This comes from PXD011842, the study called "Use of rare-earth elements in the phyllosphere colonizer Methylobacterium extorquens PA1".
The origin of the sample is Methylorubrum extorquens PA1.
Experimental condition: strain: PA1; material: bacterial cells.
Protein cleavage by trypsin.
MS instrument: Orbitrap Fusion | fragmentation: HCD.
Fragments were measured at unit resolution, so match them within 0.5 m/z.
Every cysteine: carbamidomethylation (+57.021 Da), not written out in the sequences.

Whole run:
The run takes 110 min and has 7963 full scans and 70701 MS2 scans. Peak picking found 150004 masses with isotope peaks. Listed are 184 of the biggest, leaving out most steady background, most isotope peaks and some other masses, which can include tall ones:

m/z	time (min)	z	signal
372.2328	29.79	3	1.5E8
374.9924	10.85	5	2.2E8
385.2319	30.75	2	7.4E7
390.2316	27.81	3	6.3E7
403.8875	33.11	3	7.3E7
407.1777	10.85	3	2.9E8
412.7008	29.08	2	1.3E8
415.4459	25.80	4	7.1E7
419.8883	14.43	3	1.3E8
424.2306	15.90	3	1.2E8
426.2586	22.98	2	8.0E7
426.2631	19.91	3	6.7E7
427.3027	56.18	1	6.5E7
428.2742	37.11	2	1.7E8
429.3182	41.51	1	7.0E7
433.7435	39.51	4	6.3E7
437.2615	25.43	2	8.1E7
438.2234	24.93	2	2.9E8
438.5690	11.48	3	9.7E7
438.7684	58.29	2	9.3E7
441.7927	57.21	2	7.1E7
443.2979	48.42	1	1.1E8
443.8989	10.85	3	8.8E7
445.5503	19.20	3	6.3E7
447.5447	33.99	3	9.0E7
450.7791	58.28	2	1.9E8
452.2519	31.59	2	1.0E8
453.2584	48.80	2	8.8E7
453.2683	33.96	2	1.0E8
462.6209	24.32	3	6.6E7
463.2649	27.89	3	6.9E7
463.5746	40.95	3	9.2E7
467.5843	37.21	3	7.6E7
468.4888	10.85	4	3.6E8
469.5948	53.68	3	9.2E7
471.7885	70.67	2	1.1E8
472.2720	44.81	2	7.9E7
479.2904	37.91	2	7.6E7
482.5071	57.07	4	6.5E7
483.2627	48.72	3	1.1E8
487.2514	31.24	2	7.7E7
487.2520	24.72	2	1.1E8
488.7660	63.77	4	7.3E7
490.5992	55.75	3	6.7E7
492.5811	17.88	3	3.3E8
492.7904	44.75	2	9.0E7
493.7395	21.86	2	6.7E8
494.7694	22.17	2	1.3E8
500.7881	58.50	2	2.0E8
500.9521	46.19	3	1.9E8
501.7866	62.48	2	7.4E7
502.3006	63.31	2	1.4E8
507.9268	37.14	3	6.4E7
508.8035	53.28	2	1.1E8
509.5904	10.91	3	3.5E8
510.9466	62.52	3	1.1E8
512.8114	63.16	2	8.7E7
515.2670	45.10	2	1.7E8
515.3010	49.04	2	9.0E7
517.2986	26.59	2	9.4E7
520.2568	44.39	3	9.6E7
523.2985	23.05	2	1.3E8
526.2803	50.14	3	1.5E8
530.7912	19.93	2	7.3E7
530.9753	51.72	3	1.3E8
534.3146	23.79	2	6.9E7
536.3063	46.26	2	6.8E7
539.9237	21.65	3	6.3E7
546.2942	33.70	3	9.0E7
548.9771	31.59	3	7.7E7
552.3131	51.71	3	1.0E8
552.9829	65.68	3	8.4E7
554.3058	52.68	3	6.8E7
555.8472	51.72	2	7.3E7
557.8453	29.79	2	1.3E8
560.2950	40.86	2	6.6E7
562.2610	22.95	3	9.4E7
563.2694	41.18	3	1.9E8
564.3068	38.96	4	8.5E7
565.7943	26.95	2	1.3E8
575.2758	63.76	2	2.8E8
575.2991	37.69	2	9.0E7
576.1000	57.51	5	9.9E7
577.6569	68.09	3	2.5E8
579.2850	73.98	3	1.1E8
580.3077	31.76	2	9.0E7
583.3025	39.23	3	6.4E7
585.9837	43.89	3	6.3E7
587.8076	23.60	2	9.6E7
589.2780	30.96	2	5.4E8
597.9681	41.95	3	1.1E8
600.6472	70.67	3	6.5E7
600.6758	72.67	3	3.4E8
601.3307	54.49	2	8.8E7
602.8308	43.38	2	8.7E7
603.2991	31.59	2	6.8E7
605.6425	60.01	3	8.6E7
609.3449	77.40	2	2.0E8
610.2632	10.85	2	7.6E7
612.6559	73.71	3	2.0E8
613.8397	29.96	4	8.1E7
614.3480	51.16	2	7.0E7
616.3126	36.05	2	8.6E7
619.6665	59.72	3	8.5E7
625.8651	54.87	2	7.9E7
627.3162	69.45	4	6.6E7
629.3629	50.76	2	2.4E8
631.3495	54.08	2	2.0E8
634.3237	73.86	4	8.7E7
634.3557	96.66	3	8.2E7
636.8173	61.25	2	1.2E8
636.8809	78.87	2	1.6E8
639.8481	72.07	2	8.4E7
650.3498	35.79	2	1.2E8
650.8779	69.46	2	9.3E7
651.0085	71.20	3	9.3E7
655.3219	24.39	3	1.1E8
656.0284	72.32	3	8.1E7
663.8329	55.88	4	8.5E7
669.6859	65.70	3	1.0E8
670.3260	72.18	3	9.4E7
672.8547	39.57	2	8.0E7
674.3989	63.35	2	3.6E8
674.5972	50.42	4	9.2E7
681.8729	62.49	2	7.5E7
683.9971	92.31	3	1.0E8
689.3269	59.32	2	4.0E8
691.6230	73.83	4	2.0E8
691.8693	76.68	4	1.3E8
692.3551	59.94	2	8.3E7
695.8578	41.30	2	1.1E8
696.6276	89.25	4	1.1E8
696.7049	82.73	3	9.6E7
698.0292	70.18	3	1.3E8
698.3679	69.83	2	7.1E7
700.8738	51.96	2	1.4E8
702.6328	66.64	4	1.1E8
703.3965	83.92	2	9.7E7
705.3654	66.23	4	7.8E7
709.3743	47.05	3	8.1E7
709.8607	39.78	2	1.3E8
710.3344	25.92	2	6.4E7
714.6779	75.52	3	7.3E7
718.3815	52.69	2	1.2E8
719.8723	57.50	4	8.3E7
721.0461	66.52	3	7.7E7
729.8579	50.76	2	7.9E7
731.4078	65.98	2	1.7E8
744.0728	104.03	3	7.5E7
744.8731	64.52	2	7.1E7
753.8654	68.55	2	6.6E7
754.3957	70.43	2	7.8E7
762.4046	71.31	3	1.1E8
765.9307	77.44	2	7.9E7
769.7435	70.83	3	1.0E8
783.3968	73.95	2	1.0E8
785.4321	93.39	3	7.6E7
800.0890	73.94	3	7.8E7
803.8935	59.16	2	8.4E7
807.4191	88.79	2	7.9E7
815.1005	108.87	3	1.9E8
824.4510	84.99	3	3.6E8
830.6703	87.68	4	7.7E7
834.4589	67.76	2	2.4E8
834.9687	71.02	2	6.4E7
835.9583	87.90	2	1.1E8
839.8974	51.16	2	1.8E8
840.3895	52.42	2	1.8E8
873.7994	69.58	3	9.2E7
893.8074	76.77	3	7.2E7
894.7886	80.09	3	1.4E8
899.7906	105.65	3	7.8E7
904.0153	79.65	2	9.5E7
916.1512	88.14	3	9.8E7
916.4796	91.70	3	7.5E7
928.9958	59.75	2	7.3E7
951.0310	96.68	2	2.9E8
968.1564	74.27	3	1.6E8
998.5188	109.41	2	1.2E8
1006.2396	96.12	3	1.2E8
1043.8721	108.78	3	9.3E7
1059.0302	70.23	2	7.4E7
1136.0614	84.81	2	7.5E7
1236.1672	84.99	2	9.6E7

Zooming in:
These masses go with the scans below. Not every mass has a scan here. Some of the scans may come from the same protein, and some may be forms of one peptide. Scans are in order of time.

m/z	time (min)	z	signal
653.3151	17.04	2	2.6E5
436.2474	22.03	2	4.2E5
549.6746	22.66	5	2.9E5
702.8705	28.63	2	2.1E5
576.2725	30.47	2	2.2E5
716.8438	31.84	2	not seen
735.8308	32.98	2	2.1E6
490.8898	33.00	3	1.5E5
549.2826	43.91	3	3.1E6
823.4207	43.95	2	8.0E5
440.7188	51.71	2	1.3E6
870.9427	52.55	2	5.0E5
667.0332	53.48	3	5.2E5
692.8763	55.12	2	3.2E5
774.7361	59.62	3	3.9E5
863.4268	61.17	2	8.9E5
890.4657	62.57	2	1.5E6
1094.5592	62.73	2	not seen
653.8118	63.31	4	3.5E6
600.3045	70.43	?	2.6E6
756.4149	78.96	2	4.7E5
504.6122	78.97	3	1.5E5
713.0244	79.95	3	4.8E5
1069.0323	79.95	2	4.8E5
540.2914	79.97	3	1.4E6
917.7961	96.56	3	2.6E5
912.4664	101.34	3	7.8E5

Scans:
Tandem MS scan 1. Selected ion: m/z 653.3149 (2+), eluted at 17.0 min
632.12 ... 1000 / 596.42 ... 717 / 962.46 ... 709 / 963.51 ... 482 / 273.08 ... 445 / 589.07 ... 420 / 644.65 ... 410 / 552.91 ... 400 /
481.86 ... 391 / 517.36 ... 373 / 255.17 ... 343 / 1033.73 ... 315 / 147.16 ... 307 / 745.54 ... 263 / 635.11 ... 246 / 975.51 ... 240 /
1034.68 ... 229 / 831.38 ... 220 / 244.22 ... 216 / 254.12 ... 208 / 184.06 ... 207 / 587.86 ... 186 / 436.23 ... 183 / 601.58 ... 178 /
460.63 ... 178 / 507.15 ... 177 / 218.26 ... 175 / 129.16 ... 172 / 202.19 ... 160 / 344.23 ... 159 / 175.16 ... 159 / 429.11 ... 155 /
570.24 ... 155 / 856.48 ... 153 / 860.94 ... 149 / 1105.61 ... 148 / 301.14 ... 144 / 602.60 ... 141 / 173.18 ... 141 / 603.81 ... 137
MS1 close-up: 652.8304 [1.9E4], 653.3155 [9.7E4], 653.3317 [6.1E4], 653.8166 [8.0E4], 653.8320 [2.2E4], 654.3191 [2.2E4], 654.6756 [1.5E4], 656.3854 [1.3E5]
Explained peaks:
* 147.16 = y1 +K
* 218.26 = y2 +A
* 745.54 = y7
* 962.46 = y9 +GC
* 481.86 = y9^2+
* 1033.73 = y10 +A
* 517.36 = y10^2+
* 552.91 = y11^2+ +A
* 596.42 = y12^2+ +S
* 202.19 = b2 +[Carbamyl]-AS
* 273.08 = b3 +A
* 344.23 = b4 +A
* 975.51 = b10
* 129.16 = y1-H2O
* 184.06 = b2-H2O
* 255.17 = b3-H2O
* 644.65 = p-H2O^2+
* 963.51 = y9 isotope
* 1034.68 = y10 isotope
Putative IDs:
1. [Carbamyl]-ASAAGCGNKDLAK [0.85]

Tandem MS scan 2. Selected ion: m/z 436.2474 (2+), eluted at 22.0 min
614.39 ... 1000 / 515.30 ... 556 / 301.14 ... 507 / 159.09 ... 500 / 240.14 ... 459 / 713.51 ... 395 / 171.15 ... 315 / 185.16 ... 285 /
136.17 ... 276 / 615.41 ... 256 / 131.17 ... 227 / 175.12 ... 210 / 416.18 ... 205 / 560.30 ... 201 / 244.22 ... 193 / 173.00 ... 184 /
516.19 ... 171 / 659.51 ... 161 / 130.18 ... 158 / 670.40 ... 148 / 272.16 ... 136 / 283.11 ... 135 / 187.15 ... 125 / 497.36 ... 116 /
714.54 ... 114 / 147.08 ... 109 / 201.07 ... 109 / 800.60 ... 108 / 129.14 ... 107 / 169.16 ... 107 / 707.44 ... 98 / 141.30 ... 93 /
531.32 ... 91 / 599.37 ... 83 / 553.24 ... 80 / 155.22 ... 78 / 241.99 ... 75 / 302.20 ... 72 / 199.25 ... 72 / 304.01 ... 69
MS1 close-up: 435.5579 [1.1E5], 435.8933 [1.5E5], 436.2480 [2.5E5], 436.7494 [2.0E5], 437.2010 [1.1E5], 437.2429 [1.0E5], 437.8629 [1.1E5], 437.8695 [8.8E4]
Explained peaks:
* 147.08 = y1 +K
* 244.22 = y2 +P
* 301.14 = y3 +G
* 416.18 = y4 +D
* 515.30 = y5 +V
* 614.39 = y6 +V
* 713.51 = y7 +V
* 800.60 = y8 +S
* 159.09 = b2 +AS
* 129.14 = y1-H2O
* 130.18 = y1-NH3
* 283.11 = y3-H2O
* 240.14 = b3-H2O
* 553.24 = b6-H2O
* 707.44 = b8-H2O
* 131.17 = a2
* 516.19 = y5 isotope
* 615.41 = y6 isotope
* 714.54 = y7 isotope
Putative IDs:
1. ASVVVDGPK [0.99]

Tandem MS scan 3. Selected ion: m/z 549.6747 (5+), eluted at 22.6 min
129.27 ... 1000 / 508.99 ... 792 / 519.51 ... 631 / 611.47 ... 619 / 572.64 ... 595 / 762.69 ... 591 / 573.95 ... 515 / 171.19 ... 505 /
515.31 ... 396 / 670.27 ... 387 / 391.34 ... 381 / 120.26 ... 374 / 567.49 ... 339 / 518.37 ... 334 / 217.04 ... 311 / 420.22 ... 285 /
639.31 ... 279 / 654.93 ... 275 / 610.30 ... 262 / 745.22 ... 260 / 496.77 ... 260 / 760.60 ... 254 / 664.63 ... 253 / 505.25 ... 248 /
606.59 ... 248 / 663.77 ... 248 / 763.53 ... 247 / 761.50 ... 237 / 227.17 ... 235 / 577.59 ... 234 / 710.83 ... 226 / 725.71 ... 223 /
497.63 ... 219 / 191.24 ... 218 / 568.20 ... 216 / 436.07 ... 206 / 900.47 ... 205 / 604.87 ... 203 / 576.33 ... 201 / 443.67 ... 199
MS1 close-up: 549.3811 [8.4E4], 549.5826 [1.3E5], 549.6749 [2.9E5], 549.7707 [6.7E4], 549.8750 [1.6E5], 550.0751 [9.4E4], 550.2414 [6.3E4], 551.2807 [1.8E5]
Explained peaks: no assignments
Putative IDs: no peptide assigned

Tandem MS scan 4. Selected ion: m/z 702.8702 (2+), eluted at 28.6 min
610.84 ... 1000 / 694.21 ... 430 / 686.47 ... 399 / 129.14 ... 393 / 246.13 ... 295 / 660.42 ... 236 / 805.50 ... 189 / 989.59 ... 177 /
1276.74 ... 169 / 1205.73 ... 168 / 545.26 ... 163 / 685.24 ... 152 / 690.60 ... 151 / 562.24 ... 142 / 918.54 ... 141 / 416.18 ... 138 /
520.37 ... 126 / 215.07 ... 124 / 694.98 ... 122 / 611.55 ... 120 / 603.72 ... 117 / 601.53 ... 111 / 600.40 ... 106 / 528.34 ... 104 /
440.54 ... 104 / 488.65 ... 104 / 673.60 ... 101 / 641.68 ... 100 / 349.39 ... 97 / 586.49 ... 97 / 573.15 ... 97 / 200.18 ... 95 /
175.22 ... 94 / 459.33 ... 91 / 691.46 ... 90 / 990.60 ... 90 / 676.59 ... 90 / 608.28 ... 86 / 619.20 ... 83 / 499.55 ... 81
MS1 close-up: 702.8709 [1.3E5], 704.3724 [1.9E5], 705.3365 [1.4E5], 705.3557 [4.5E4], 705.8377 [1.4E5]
Explained peaks:
* 349.39 = y3 +TTK
* 520.37 = y5 +GN
* 690.60 = y7 +AV
* 805.50 = y8 +D
* 918.54 = y9 +L
* 989.59 = y10 +A
* 1205.73 = y12 +TD
* 603.72 = y12^2+
* 1276.74 = y13 +A
* 200.18 = b2 +KA
* 416.18 = b4 +TD
* 600.40 = b6 +AL
* 129.14 = y1-H2O
* 459.33 = a5
* 694.21 = p-H2O^2+
* 990.60 = y10 isotope
Putative IDs:
1. KATDALDAVGNTTK [0.99]

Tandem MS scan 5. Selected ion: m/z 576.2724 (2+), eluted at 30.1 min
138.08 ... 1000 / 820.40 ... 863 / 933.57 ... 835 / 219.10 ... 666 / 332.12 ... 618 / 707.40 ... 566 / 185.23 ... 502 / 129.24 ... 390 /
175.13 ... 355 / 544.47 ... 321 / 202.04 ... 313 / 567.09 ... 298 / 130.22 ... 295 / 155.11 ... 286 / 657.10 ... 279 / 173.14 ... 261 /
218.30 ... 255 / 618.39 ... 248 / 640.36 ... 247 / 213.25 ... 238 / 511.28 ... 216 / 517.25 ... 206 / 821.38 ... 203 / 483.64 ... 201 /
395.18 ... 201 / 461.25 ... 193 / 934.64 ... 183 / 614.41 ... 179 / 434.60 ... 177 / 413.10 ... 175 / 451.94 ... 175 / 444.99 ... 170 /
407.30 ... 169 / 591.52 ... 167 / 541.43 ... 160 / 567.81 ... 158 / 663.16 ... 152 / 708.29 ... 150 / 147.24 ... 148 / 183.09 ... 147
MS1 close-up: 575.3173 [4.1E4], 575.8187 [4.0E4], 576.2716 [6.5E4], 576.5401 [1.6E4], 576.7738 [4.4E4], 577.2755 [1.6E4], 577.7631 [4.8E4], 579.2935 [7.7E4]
Explained peaks:
* 175.13 = y1 +R
* 707.40 = y6
* 820.40 = y7 +L
* 933.57 = y8 +L
* 219.10 = b2 +AM[Oxidation]
* 332.12 = b3 +L
* 461.25 = y4-NH3
* 567.09 = p-H2O^2+
* 708.29 = y6 isotope
* 821.38 = y7 isotope
* 934.64 = y8 isotope
Putative IDs:
1. AM[Oxidation]LLDNDSTR [0.90]

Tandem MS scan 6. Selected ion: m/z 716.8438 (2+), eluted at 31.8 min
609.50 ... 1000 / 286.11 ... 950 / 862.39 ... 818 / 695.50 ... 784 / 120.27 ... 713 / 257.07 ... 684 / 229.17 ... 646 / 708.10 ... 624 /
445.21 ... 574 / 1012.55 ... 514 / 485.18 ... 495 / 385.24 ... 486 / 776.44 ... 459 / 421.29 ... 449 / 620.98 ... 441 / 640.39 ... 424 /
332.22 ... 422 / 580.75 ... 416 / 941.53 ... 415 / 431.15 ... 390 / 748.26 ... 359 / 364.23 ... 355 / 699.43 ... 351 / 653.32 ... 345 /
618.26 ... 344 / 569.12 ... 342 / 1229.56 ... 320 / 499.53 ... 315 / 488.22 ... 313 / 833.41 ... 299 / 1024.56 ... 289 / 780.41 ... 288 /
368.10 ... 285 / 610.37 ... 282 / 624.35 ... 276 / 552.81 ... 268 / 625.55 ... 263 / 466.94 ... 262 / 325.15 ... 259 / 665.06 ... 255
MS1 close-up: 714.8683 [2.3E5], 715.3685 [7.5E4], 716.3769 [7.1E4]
Explained peaks: no assignments
Putative IDs: no reliable match

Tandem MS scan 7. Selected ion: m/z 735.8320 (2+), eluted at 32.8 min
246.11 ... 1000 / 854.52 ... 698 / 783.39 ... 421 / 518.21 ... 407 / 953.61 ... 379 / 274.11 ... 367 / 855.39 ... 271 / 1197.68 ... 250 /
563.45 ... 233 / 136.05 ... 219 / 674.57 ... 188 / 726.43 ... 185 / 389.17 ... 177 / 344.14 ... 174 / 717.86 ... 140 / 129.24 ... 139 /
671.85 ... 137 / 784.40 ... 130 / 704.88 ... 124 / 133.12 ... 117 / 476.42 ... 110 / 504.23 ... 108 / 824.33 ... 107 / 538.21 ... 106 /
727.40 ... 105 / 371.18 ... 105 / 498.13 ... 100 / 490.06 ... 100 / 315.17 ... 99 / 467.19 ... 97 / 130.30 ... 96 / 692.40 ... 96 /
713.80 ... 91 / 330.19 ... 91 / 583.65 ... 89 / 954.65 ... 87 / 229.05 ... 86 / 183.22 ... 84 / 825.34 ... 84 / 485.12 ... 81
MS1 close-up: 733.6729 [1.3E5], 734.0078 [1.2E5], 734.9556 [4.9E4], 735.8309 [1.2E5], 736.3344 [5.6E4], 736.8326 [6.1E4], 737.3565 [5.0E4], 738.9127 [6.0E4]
Explained peaks:
* 476.42 = y4
* 563.45 = y5 +S
* 726.43 = y6 +Y
* 783.39 = y7 +G
* 854.52 = y8 +A
* 953.61 = y9 +V
* 1197.68 = y11 +DE
* 274.11 = b2 +CI
* 389.17 = b3 +D
* 518.21 = b4 +E
* 129.24 = y1-H2O
* 371.18 = b3-H2O
* 133.12 = a1
* 246.11 = a2
* 136.05 = immonium Y
* 727.40 = y6 isotope
* 784.40 = y7 isotope
* 855.39 = y8 isotope
* 954.65 = y9 isotope
Putative IDs:
1. CIDEVAGYSNSQK [0.99]

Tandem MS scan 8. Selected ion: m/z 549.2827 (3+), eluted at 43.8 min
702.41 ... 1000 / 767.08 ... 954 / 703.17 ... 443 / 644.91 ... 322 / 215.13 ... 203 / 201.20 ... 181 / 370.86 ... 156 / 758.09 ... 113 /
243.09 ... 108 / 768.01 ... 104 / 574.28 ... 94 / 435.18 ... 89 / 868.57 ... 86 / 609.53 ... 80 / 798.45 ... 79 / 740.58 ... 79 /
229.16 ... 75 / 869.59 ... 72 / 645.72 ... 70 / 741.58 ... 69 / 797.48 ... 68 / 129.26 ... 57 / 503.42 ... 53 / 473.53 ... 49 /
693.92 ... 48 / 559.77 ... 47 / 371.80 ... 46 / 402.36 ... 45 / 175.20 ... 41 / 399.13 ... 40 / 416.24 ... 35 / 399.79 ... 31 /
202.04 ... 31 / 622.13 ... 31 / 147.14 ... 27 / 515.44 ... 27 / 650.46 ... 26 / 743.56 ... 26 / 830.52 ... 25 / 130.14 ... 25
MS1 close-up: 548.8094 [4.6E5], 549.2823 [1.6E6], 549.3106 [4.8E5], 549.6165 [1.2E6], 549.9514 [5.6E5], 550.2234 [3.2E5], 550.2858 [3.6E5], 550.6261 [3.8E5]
Explained peaks:
* 175.20 = y1 +R
* 416.24 = y3 +QL
* 503.42 = y4 +S
* 574.28 = y5 +A
* 559.77 = y9^2+
* 609.53 = y10^2+ +V
* 644.91 = y11^2+ +A
* 702.41 = y12^2+ +D
* 767.08 = y13^2+ +E
* 243.09 = b2 +IE
* 758.09 = y13-H2O^2+
* 215.13 = a2
Putative IDs:
1. IEDAVRECVASQLR [0.99]

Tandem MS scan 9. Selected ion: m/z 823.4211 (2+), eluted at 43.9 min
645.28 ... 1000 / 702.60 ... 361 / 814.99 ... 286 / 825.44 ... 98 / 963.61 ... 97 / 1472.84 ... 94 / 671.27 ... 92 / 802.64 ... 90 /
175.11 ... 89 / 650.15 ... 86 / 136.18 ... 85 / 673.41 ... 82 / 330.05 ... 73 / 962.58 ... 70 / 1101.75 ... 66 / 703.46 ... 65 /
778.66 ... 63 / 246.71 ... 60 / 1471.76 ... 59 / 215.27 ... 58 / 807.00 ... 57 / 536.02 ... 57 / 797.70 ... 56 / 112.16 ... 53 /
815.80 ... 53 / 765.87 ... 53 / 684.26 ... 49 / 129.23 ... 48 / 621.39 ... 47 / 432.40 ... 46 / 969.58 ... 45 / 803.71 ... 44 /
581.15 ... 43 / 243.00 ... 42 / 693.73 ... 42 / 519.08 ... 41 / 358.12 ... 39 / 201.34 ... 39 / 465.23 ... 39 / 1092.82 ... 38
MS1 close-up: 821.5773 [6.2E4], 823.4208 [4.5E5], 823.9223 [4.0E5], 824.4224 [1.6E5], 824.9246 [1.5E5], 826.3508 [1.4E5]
The same neutral mass as scan 8, at another charge and at about the same time. Recurring here: scan 8's b2, y1, y11^2+ and y12^2+.
Explained peaks:
* 175.11 = y1 +R
* 673.41 = y6
* 962.58 = y8 +EC
* 645.28 = y11^2+ +AVR
* 702.60 = y12^2+ +D
* 243.00 = b2 +IE
* 358.12 = b3 +D
* 684.26 = b6 +AVR
* 1471.76 = b13
* 1101.75 = y9-NH3
* 215.27 = a2
* 330.05 = a3
* 671.27 = b12-H2O^2+ or b12-NH3^2+
Putative IDs:
1. IEDAVRECVASQLR [0.90]

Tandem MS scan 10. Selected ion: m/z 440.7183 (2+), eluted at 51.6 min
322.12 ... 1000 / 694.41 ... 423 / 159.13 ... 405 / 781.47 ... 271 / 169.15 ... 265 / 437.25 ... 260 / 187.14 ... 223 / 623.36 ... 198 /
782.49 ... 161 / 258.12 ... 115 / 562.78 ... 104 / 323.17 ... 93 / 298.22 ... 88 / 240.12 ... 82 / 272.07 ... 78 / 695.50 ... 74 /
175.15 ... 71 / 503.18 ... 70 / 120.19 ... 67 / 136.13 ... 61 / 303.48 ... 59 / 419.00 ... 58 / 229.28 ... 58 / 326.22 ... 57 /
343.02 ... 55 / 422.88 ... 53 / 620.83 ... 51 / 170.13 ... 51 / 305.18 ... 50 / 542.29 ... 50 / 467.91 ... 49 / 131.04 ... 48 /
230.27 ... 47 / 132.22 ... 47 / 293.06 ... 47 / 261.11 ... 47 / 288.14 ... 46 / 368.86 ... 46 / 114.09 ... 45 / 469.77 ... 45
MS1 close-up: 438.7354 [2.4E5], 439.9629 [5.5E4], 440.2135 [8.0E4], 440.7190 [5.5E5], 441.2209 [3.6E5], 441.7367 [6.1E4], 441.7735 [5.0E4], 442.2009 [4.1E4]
Explained peaks:
* 175.15 = y1 +R
* 322.12 = y2 +F
* 437.25 = y3 +D
* 623.36 = y4 +W
* 694.41 = y5 +A
* 781.47 = y6 +S
* 187.14 = b2 +VS
* 258.12 = b3 +A
* 305.18 = y2-NH3
* 169.15 = b2-H2O
* 240.12 = b3-H2O
* 120.19 = immonium F
* 695.50 = y5 isotope
* 782.49 = y6 isotope
Putative IDs:
1. VSAWDFR [0.99]

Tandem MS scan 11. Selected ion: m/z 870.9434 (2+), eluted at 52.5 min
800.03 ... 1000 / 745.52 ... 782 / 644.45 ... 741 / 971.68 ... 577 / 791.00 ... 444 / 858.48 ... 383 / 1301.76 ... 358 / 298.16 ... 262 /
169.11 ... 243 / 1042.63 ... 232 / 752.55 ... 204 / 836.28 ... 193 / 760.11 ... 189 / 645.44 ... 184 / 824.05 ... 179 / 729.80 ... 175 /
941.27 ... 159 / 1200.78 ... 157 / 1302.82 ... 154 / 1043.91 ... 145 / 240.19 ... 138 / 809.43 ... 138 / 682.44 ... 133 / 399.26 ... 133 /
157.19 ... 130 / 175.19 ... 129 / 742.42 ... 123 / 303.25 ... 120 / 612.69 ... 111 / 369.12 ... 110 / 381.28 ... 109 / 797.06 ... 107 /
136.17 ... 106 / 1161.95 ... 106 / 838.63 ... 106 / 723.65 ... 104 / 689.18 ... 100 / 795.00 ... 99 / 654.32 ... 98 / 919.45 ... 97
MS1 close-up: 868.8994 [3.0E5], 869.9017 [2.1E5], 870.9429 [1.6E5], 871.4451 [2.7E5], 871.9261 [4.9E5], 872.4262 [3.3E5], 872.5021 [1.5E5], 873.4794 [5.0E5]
Explained peaks:
* 175.19 = y1 +R
* 303.25 = y3 +AG
* 644.45 = y6 +PDE
* 745.52 = y7 +T
* 858.48 = y8 +L
* 971.68 = y9 +L
* 1042.63 = y10 +A
* 1200.78 = y12 +GT
* 1301.76 = y13 +T
* 800.03 = y16^2+ +PAE
* 240.19 = b3 +AAP
* 157.19 = y1-H2O
* 791.00 = y16-H2O^2+
* 752.55 = b9-H2O
* 742.42 = a9 or y15-H2O^2+
* 645.44 = y6 isotope
* 1302.82 = y13 isotope
Putative IDs:
1. AAPAETGTALLTPDEAGR [0.99]

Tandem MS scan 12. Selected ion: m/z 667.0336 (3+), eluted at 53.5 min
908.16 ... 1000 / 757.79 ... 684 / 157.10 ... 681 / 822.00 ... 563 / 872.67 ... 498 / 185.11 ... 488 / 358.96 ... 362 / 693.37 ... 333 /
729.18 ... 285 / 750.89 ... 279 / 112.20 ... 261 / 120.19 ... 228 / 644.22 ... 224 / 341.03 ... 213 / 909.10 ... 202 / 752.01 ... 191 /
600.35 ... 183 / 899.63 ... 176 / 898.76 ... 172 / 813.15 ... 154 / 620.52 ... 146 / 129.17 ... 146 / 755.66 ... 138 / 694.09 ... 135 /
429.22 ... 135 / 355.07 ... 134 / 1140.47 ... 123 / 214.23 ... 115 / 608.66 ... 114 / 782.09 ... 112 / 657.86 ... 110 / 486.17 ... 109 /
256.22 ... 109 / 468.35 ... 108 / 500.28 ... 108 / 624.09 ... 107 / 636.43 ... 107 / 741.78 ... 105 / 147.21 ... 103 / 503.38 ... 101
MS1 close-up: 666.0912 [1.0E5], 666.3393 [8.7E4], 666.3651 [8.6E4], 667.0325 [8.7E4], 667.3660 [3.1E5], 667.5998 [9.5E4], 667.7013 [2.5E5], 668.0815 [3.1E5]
Explained peaks:
* 147.21 = y1 +K
* 503.38 = y5
* 608.66 = y11^2+
* 644.22 = y12^2+ +A
* 693.37 = y13^2+ +V
* 729.18 = y14^2+ +A
* 757.79 = y15^2+ +G
* 822.00 = y16^2+ +E
* 872.67 = y17^2+ +T
* 908.16 = y18^2+ +A
* 185.11 = b2 +AL
* 256.22 = b3 +A
* 486.17 = b5 +TE
* 813.15 = y16-H2O^2+
* 468.35 = b5-H2O
* 157.10 = a2
Putative IDs:
1. ALATEGAVAREEQGLIATAK [0.99]

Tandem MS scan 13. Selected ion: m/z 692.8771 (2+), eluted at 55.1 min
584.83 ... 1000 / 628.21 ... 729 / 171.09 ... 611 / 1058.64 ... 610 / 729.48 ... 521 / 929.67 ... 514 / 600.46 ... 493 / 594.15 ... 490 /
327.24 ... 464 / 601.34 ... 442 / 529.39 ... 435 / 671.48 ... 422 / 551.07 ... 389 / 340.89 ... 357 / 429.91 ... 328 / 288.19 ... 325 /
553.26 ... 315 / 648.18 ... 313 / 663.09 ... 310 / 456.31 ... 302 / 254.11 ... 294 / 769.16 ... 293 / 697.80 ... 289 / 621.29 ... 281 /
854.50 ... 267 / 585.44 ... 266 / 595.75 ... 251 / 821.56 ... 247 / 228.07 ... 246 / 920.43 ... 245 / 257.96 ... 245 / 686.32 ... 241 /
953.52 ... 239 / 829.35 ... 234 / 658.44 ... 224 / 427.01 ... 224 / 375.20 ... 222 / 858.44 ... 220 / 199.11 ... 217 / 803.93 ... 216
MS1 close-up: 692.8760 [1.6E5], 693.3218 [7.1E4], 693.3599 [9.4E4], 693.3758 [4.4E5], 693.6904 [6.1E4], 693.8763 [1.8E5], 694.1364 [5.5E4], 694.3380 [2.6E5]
Explained peaks:
* 288.19 = y2 +LR
* 529.39 = y5 +AAV
* 600.46 = y6 +A
* 729.48 = y7 +E
* 858.44 = y8 +E
* 429.91 = y8^2+
* 929.67 = y9 +A
* 1058.64 = y10 +E
* 594.15 = y11^2+ +Q
* 199.11 = b2 +VV
* 327.24 = b3 +Q
* 456.31 = b4 +E
* 171.09 = a2
Putative IDs:
1. VVQEAEEAAAVLR [0.99]

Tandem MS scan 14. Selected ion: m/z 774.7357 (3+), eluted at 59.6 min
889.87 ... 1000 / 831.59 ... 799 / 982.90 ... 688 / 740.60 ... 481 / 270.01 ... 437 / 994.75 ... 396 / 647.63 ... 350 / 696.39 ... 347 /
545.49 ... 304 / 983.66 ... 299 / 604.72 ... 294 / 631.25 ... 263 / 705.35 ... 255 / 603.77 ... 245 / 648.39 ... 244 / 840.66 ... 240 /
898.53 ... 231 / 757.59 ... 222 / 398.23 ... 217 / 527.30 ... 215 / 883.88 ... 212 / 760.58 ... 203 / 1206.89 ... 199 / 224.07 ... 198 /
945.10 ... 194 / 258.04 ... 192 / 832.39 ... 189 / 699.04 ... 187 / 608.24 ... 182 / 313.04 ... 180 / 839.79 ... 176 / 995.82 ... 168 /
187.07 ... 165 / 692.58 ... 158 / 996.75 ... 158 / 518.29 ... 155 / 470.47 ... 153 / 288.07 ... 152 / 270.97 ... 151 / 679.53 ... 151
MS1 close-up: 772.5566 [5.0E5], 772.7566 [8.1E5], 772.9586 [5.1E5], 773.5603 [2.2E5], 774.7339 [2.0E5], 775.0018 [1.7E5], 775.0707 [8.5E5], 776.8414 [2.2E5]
Explained peaks:
* 696.39 = y6
* 994.75 = y9 +GLK
* 1206.89 = y11 +PN[Deamidated]
* 647.63 = y12^2+ +S
* 705.35 = y13^2+ +D
* 470.47 = y13^3+
* 740.60 = y14^2+ +A
* 889.87 = y17^2+ +VQA
* 982.90 = y19^2+ +GE
* 545.49 = b6
* 945.10 = y18-H2O^2+
* 398.23 = b5-H2O
* 527.30 = b6-H2O
* 288.07 = b3 or y2
* 679.53 = y6-NH3 or y20^3+
* 995.82 = y9 isotope
Putative IDs:
1. ESAAGEVQAADSPN[Deamidated]GLKPLPTLR [0.75]

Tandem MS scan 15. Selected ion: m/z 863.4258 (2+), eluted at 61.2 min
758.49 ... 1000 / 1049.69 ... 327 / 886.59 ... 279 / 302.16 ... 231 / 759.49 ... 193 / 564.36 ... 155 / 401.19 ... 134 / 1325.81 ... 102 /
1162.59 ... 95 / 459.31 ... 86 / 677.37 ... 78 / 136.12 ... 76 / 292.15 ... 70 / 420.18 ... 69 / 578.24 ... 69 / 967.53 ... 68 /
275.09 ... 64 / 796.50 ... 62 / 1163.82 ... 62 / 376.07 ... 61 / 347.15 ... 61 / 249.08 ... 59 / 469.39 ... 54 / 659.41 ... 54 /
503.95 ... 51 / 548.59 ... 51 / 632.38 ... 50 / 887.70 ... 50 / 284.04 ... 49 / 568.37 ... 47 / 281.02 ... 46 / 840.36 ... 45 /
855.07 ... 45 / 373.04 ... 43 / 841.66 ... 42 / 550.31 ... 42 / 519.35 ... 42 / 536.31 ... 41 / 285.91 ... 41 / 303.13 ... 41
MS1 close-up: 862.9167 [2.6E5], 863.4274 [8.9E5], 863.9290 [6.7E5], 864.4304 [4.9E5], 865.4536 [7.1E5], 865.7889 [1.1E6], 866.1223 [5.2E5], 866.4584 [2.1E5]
Explained peaks:
* 347.15 = y3 +TAR
* 758.49 = y8
* 886.59 = y9 +Q
* 1049.69 = y10 +Y
* 1325.81 = y12 +YL
* 302.16 = b3 +DGE
* 401.19 = b4 +V
* 564.36 = b5 +Y
* 677.37 = b6 +L
* 840.36 = b7 +Y
* 284.04 = b3-H2O
* 659.41 = b6-H2O
* 536.31 = a5
* 1162.59 = y11 or b11-NH3
* 136.12 = immonium Y
* 759.49 = y8 isotope
* 887.70 = y9 isotope
Putative IDs:
1. DGEVYLYQPGGTVTAR [0.90]

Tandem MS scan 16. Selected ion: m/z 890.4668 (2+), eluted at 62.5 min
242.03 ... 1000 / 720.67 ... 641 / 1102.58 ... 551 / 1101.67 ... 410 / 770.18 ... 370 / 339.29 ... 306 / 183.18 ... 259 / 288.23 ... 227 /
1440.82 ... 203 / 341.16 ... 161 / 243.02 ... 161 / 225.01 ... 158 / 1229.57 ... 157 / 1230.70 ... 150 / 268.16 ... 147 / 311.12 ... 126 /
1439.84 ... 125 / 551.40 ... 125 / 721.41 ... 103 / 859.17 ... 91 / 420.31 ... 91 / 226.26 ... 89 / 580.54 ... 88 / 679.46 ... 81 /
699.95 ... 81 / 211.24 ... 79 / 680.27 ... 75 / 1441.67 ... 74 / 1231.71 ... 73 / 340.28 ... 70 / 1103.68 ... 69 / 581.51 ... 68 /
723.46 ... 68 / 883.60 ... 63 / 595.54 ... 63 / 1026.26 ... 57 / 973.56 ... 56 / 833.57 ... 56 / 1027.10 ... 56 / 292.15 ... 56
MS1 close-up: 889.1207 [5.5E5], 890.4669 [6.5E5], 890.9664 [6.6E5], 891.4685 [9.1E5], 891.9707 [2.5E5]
Explained peaks:
* 288.23 = y2 +LR
* 1101.67 = y10
* 1229.57 = y12 +GA
* 1439.84 = y14 +PI
* 720.67 = y14^2+
* 770.18 = y15^2+ +V
* 242.03 = b2 +IQ
* 341.16 = b3 +V
* 551.40 = b5 +PI
* 679.46 = b7 +GA
* 833.57 = b9 +PG
* 225.01 = b2-NH3
* 420.31 = b4-H2O
* 580.54 = a6
* 1230.70 = y12 isotope
Putative IDs:
1. IQVPIGAPGDQTEADLR [0.90]

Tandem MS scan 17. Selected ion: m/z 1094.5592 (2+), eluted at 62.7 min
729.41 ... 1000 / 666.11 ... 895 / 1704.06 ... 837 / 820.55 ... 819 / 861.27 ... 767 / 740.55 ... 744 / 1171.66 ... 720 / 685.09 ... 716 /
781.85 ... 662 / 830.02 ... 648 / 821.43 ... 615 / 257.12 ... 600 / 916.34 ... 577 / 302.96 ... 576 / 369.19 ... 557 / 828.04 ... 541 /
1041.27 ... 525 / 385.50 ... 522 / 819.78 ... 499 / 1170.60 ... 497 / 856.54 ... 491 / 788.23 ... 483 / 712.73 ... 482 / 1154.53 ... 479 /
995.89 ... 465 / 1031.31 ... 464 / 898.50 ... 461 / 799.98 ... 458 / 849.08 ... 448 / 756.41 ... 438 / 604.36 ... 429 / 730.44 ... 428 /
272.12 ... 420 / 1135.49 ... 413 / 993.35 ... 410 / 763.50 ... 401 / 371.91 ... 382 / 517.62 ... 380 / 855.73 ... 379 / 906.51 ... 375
Explained peaks: no assignments
Putative IDs: not identified

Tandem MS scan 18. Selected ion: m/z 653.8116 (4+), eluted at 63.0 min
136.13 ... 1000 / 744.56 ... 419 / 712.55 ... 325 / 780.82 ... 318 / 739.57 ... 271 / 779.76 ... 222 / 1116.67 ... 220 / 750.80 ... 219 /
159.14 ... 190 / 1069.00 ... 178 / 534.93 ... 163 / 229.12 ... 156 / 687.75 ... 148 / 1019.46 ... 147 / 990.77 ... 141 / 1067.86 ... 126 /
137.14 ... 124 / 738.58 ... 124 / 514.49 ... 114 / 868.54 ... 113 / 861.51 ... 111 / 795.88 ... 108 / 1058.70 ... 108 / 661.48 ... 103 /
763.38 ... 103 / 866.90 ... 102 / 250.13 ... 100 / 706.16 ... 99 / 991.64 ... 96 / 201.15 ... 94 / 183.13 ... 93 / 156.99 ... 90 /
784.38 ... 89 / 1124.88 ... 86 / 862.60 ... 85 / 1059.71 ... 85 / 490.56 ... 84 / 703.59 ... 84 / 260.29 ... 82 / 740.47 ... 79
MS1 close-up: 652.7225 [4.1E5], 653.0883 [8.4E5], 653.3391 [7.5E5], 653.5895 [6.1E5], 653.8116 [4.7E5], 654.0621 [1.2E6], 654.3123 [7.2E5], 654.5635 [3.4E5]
Explained peaks: no assignments
Putative IDs: unidentified

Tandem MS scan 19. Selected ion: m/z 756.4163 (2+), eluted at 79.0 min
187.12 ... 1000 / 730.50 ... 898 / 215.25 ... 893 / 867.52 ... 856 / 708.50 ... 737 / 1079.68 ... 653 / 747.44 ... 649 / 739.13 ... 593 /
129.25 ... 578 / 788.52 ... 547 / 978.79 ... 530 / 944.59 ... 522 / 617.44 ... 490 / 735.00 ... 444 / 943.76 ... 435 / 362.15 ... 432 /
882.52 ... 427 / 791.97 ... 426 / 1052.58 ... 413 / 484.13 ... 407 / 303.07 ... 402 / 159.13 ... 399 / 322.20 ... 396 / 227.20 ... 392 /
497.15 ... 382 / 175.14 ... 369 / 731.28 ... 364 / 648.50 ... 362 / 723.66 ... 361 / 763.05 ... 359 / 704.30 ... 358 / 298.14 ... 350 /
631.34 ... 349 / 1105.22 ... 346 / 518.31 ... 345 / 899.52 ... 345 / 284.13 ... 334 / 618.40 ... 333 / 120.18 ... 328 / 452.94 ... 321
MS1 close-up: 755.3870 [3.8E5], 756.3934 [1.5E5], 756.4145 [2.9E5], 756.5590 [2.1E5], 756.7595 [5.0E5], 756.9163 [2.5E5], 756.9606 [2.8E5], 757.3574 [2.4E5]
Explained peaks:
* 175.14 = y1 +R
* 518.31 = y5
* 617.44 = y6 +V
* 730.50 = y7 +L
* 978.79 = y9 +TF
* 1079.68 = y10 +T
* 215.25 = b2 +TL
* 362.15 = b3 +F
* 747.44 = p-H2O^2+
* 120.18 = immonium F
Putative IDs:
1. TLFATTFLVNGATR [0.99]

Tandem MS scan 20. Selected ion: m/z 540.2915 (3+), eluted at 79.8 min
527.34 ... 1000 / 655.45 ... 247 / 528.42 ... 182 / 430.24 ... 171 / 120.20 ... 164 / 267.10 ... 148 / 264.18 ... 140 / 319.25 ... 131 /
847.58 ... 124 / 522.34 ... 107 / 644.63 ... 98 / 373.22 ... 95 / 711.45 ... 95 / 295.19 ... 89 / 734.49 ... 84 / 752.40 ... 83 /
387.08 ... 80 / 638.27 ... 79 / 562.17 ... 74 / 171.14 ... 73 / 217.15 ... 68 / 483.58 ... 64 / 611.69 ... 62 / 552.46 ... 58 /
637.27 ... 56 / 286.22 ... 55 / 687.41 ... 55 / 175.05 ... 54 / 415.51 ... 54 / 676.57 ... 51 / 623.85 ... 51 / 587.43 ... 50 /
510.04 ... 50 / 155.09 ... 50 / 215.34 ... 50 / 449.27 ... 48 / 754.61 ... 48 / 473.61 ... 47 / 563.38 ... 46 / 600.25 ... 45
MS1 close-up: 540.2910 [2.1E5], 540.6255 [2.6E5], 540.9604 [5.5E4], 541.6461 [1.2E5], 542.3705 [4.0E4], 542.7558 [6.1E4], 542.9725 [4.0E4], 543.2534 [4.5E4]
Explained peaks:
* 175.05 = y1 +R
* 373.22 = y3 +PT
* 430.24 = y4 +G
* 527.34 = y5 +P
* 264.18 = y5^2+
* 655.45 = y6 +Q
* 295.19 = b2 +FF
* 752.40 = b7
* 623.85 = b12^2+
* 638.27 = y6-NH3
* 449.27 = b4-H2O
* 267.10 = a2
* 319.25 = b6^2+ or y6-H2O^2+
* 120.20 = immonium F
* 528.42 = y5 isotope
Putative IDs:
1. FFATIGDLVQPGPTR [0.99]

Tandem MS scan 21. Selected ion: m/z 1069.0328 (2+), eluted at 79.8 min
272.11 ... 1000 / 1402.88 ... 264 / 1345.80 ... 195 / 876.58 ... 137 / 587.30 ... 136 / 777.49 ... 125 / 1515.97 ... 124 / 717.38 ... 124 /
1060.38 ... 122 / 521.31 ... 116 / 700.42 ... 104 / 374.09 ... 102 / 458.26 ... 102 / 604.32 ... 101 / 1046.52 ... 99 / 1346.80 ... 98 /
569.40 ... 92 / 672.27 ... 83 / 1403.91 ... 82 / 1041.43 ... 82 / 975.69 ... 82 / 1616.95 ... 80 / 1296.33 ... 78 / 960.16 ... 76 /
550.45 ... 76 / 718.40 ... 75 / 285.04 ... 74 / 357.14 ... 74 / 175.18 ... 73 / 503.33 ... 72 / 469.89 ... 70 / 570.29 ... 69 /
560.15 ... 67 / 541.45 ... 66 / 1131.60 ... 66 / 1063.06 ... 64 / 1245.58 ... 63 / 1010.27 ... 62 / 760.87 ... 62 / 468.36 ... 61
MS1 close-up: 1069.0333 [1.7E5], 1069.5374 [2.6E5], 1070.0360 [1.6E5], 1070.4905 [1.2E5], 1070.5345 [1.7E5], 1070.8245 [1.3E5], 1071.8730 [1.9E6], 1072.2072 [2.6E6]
Explained peaks:
* 272.11 = y2 +PR
* 550.45 = y4 +YD
* 777.49 = y6 +QV
* 876.58 = y7 +V
* 975.69 = y8 +V
* 1046.52 = y9 +A
* 1345.80 = y12 +PTT
* 1402.88 = y13 +G
* 1515.97 = y14 +L
* 1616.95 = y15 +T
* 374.09 = b4
* 521.31 = b5 +F
* 357.14 = b4-NH3
* 503.33 = b5-H2O
* 604.32 = b6-H2O
* 717.38 = b7-H2O
* 1060.38 = p-H2O^2+
* 1346.80 = y12 isotope
* 1403.91 = y13 isotope
Putative IDs:
1. SDGNFTLGPTTAVVQVYDPR [0.99]

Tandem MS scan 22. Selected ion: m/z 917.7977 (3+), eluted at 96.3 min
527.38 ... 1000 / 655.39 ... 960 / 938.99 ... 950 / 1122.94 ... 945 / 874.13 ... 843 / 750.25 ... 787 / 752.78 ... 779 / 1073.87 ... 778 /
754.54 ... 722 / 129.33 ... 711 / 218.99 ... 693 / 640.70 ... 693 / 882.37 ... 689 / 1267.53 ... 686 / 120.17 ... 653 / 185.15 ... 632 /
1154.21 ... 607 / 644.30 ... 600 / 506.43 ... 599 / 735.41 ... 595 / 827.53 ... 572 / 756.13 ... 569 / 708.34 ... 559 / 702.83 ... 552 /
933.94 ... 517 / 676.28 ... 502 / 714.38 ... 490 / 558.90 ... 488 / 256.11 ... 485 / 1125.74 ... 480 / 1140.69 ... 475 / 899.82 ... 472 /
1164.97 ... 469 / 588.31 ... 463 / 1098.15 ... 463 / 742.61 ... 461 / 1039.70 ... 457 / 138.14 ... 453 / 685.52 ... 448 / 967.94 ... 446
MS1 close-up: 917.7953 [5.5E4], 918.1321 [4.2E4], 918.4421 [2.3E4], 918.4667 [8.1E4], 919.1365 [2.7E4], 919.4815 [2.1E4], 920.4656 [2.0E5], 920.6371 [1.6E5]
Explained peaks:
* 527.38 = y5
* 655.39 = y6 +Q
* 754.54 = y7 +V
* 938.99 = y17^2+
* 1154.21 = y21^2+
* 1267.53 = y23^2+ +LL
* 218.99 = b2 +AM[Oxidation]
* 714.38 = b12^2+
* 750.25 = b13^2+ +A
* 1039.70 = y10 or y19^2+
* 120.17 = immonium F
Putative IDs:
1. AM[Oxidation]LLDNDSTRFFATIGDLVQPGPTR [0.90]

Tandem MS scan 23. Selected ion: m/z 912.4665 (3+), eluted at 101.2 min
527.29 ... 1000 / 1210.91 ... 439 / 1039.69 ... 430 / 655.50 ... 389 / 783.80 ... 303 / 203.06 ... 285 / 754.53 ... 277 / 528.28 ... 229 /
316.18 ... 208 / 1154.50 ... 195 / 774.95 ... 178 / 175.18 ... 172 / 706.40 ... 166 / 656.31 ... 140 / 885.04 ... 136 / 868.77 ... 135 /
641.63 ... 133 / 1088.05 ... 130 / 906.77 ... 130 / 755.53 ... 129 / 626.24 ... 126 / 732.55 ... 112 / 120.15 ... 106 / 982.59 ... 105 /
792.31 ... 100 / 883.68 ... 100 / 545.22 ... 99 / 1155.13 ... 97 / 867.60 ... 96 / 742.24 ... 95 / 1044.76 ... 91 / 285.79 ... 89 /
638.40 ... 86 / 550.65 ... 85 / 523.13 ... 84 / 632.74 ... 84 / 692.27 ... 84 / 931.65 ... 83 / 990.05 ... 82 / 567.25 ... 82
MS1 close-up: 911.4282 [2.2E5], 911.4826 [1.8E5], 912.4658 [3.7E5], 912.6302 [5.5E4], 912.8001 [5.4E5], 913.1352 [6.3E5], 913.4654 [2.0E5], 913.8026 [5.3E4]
Against scan 22, this peptide measures about 15.99 Da lighter. The peaks in common include scan 22's y5, y6, y7 and y21^2+. Shifted by that mass, divided by the ion's charge: scan 22's b2 to 203.06, b12^2+ to 706.40, b13^2+ to 742.24.
Explained peaks:
* 175.18 = y1 +R
* 527.29 = y5
* 655.50 = y6 +Q
* 754.53 = y7 +V
* 867.60 = y8 +L
* 982.59 = y9 +D
* 626.24 = y17^3+
* 1154.50 = y21^2+
* 1210.91 = y22^2+ +L
* 203.06 = b2 +AM
* 316.18 = b3 +L
* 632.74 = b11^2+
* 706.40 = b12^2+ +F
* 742.24 = b13^2+ +A
* 792.31 = b14^2+ +T
* 638.40 = y6-NH3
* 868.77 = b16-H2O^2+
* 783.80 = b14-H2O^2+ or b14-NH3^2+
* 1039.69 = y10 or y19^2+
* 906.77 = p-H2O^3+
* 120.15 = immonium F
* 528.28 = y5 isotope
* 656.31 = y6 isotope
* 755.53 = y7 isotope
Putative IDs:
1. AMLLDNDSTRFFATIGDLVQPGPTR [0.99]

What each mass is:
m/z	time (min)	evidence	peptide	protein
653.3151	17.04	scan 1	[Carbamyl]-ASAAGCGNKDLAK	AprI/Inh family metalloprotease inhibitor (A0AAX3WCT0)
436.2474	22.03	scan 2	ASVVVDGPK	DUF2125 domain-containing protein (A0A1S1P8T8)
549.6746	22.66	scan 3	unassigned	-
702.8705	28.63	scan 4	KATDALDAVGNTTK	hppA
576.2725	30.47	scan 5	AM[Oxidation]LLDNDSTR	Glycerate kinase (A0AAX3WA75)
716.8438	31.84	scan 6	unassigned	-
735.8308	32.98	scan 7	CIDEVAGYSNSQK	Uncharacterized protein (A0A1S1P7S9)
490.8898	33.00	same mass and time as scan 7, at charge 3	CIDEVAGYSNSQK	Uncharacterized protein (A0A1S1P7S9)
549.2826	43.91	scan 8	IEDAVRECVASQLR	Uncharacterized protein (A0A1S1P7S9)
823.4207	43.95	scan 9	IEDAVRECVASQLR	Uncharacterized protein (A0A1S1P7S9)
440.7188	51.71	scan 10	VSAWDFR	AprI/Inh family metalloprotease inhibitor (A0AAX3WCT0)
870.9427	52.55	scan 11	AAPAETGTALLTPDEAGR	NAD(+) diphosphatase (B7KSK8)
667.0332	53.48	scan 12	ALATEGAVAREEQGLIATAK	NAD(+) diphosphatase (B7KSK8)
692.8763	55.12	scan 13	VVQEAEEAAAVLR	non-specific serine/threonine protein kinase (A0A2N9AKQ6)
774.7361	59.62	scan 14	ESAAGEVQAADSPN[Deamidated]GLKPLPTLR (uncertain)	DUF2125 domain-containing protein (A0A1S1P8T8), if the peptide is right
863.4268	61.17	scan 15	DGEVYLYQPGGTVTAR	AprI/Inh family metalloprotease inhibitor (A0AAX3WCT0)
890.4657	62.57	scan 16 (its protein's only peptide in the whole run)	IQVPIGAPGDQTEADLR	Uncharacterized protein (A0A1S1P0K7) (rests on one peptide)
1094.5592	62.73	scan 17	unassigned	-
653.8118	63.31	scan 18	unassigned	-
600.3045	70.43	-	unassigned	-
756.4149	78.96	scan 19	TLFATTFLVNGATR	non-specific serine/threonine protein kinase (A0A2N9AKQ6)
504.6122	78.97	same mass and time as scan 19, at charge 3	TLFATTFLVNGATR	non-specific serine/threonine protein kinase (A0A2N9AKQ6)
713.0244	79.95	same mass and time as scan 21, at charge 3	SDGNFTLGPTTAVVQVYDPR	DUF2125 domain-containing protein (A0A1S1P8T8)
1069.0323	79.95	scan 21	SDGNFTLGPTTAVVQVYDPR	DUF2125 domain-containing protein (A0A1S1P8T8)
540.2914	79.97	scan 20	FFATIGDLVQPGPTR	Glycerate kinase (A0AAX3WA75)
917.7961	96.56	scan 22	AM[Oxidation]LLDNDSTRFFATIGDLVQPGPTR	Glycerate kinase (A0AAX3WA75)
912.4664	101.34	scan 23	AMLLDNDSTRFFATIGDLVQPGPTR	Glycerate kinase (A0AAX3WA75)

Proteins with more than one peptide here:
- Scans 1, 10 and 15: 3 peptides of AprI/Inh family metalloprotease inhibitor (KEC54_20330, A0AAX3WCT0, Methylorubrum extorquens). These scans cover residues 129-164 of its 187 residues.
- Scans 2 and 21: 2 peptides of DUF2125 domain-containing protein (BK022_08110, A0A1S1P8T8, Methylorubrum extorquens). These scans cover residues 90-109 and 149-157 of its 367 residues. Scan 14 may belong here too.
- Scans 5, 20, 22 and 23: 3 peptides of Glycerate kinase (KEC54_15440, A0AAX3WA75, Methylorubrum extorquens). These scans cover residues 401-425 of its 437 residues.
- Scans 7, 8 and 9: 2 peptides of Uncharacterized protein (BK022_07780, A0A1S1P7S9, Methylorubrum extorquens). These scans cover residues 64-76 and 79-92 of its 101 residues.
- Scans 11 and 12: 2 peptides of NAD(+) diphosphatase (Mchl_4911, B7KSK8, Methylorubrum extorquens). These scans cover residues 54-71 and 114-133 of its 319 residues.
- Scans 13 and 19: 2 peptides of non-specific serine/threonine protein kinase (TK0001_1349, A0A2N9AKQ6, Methylorubrum extorquens). These scans cover residues 62-75 and 501-513 of its 579 residues.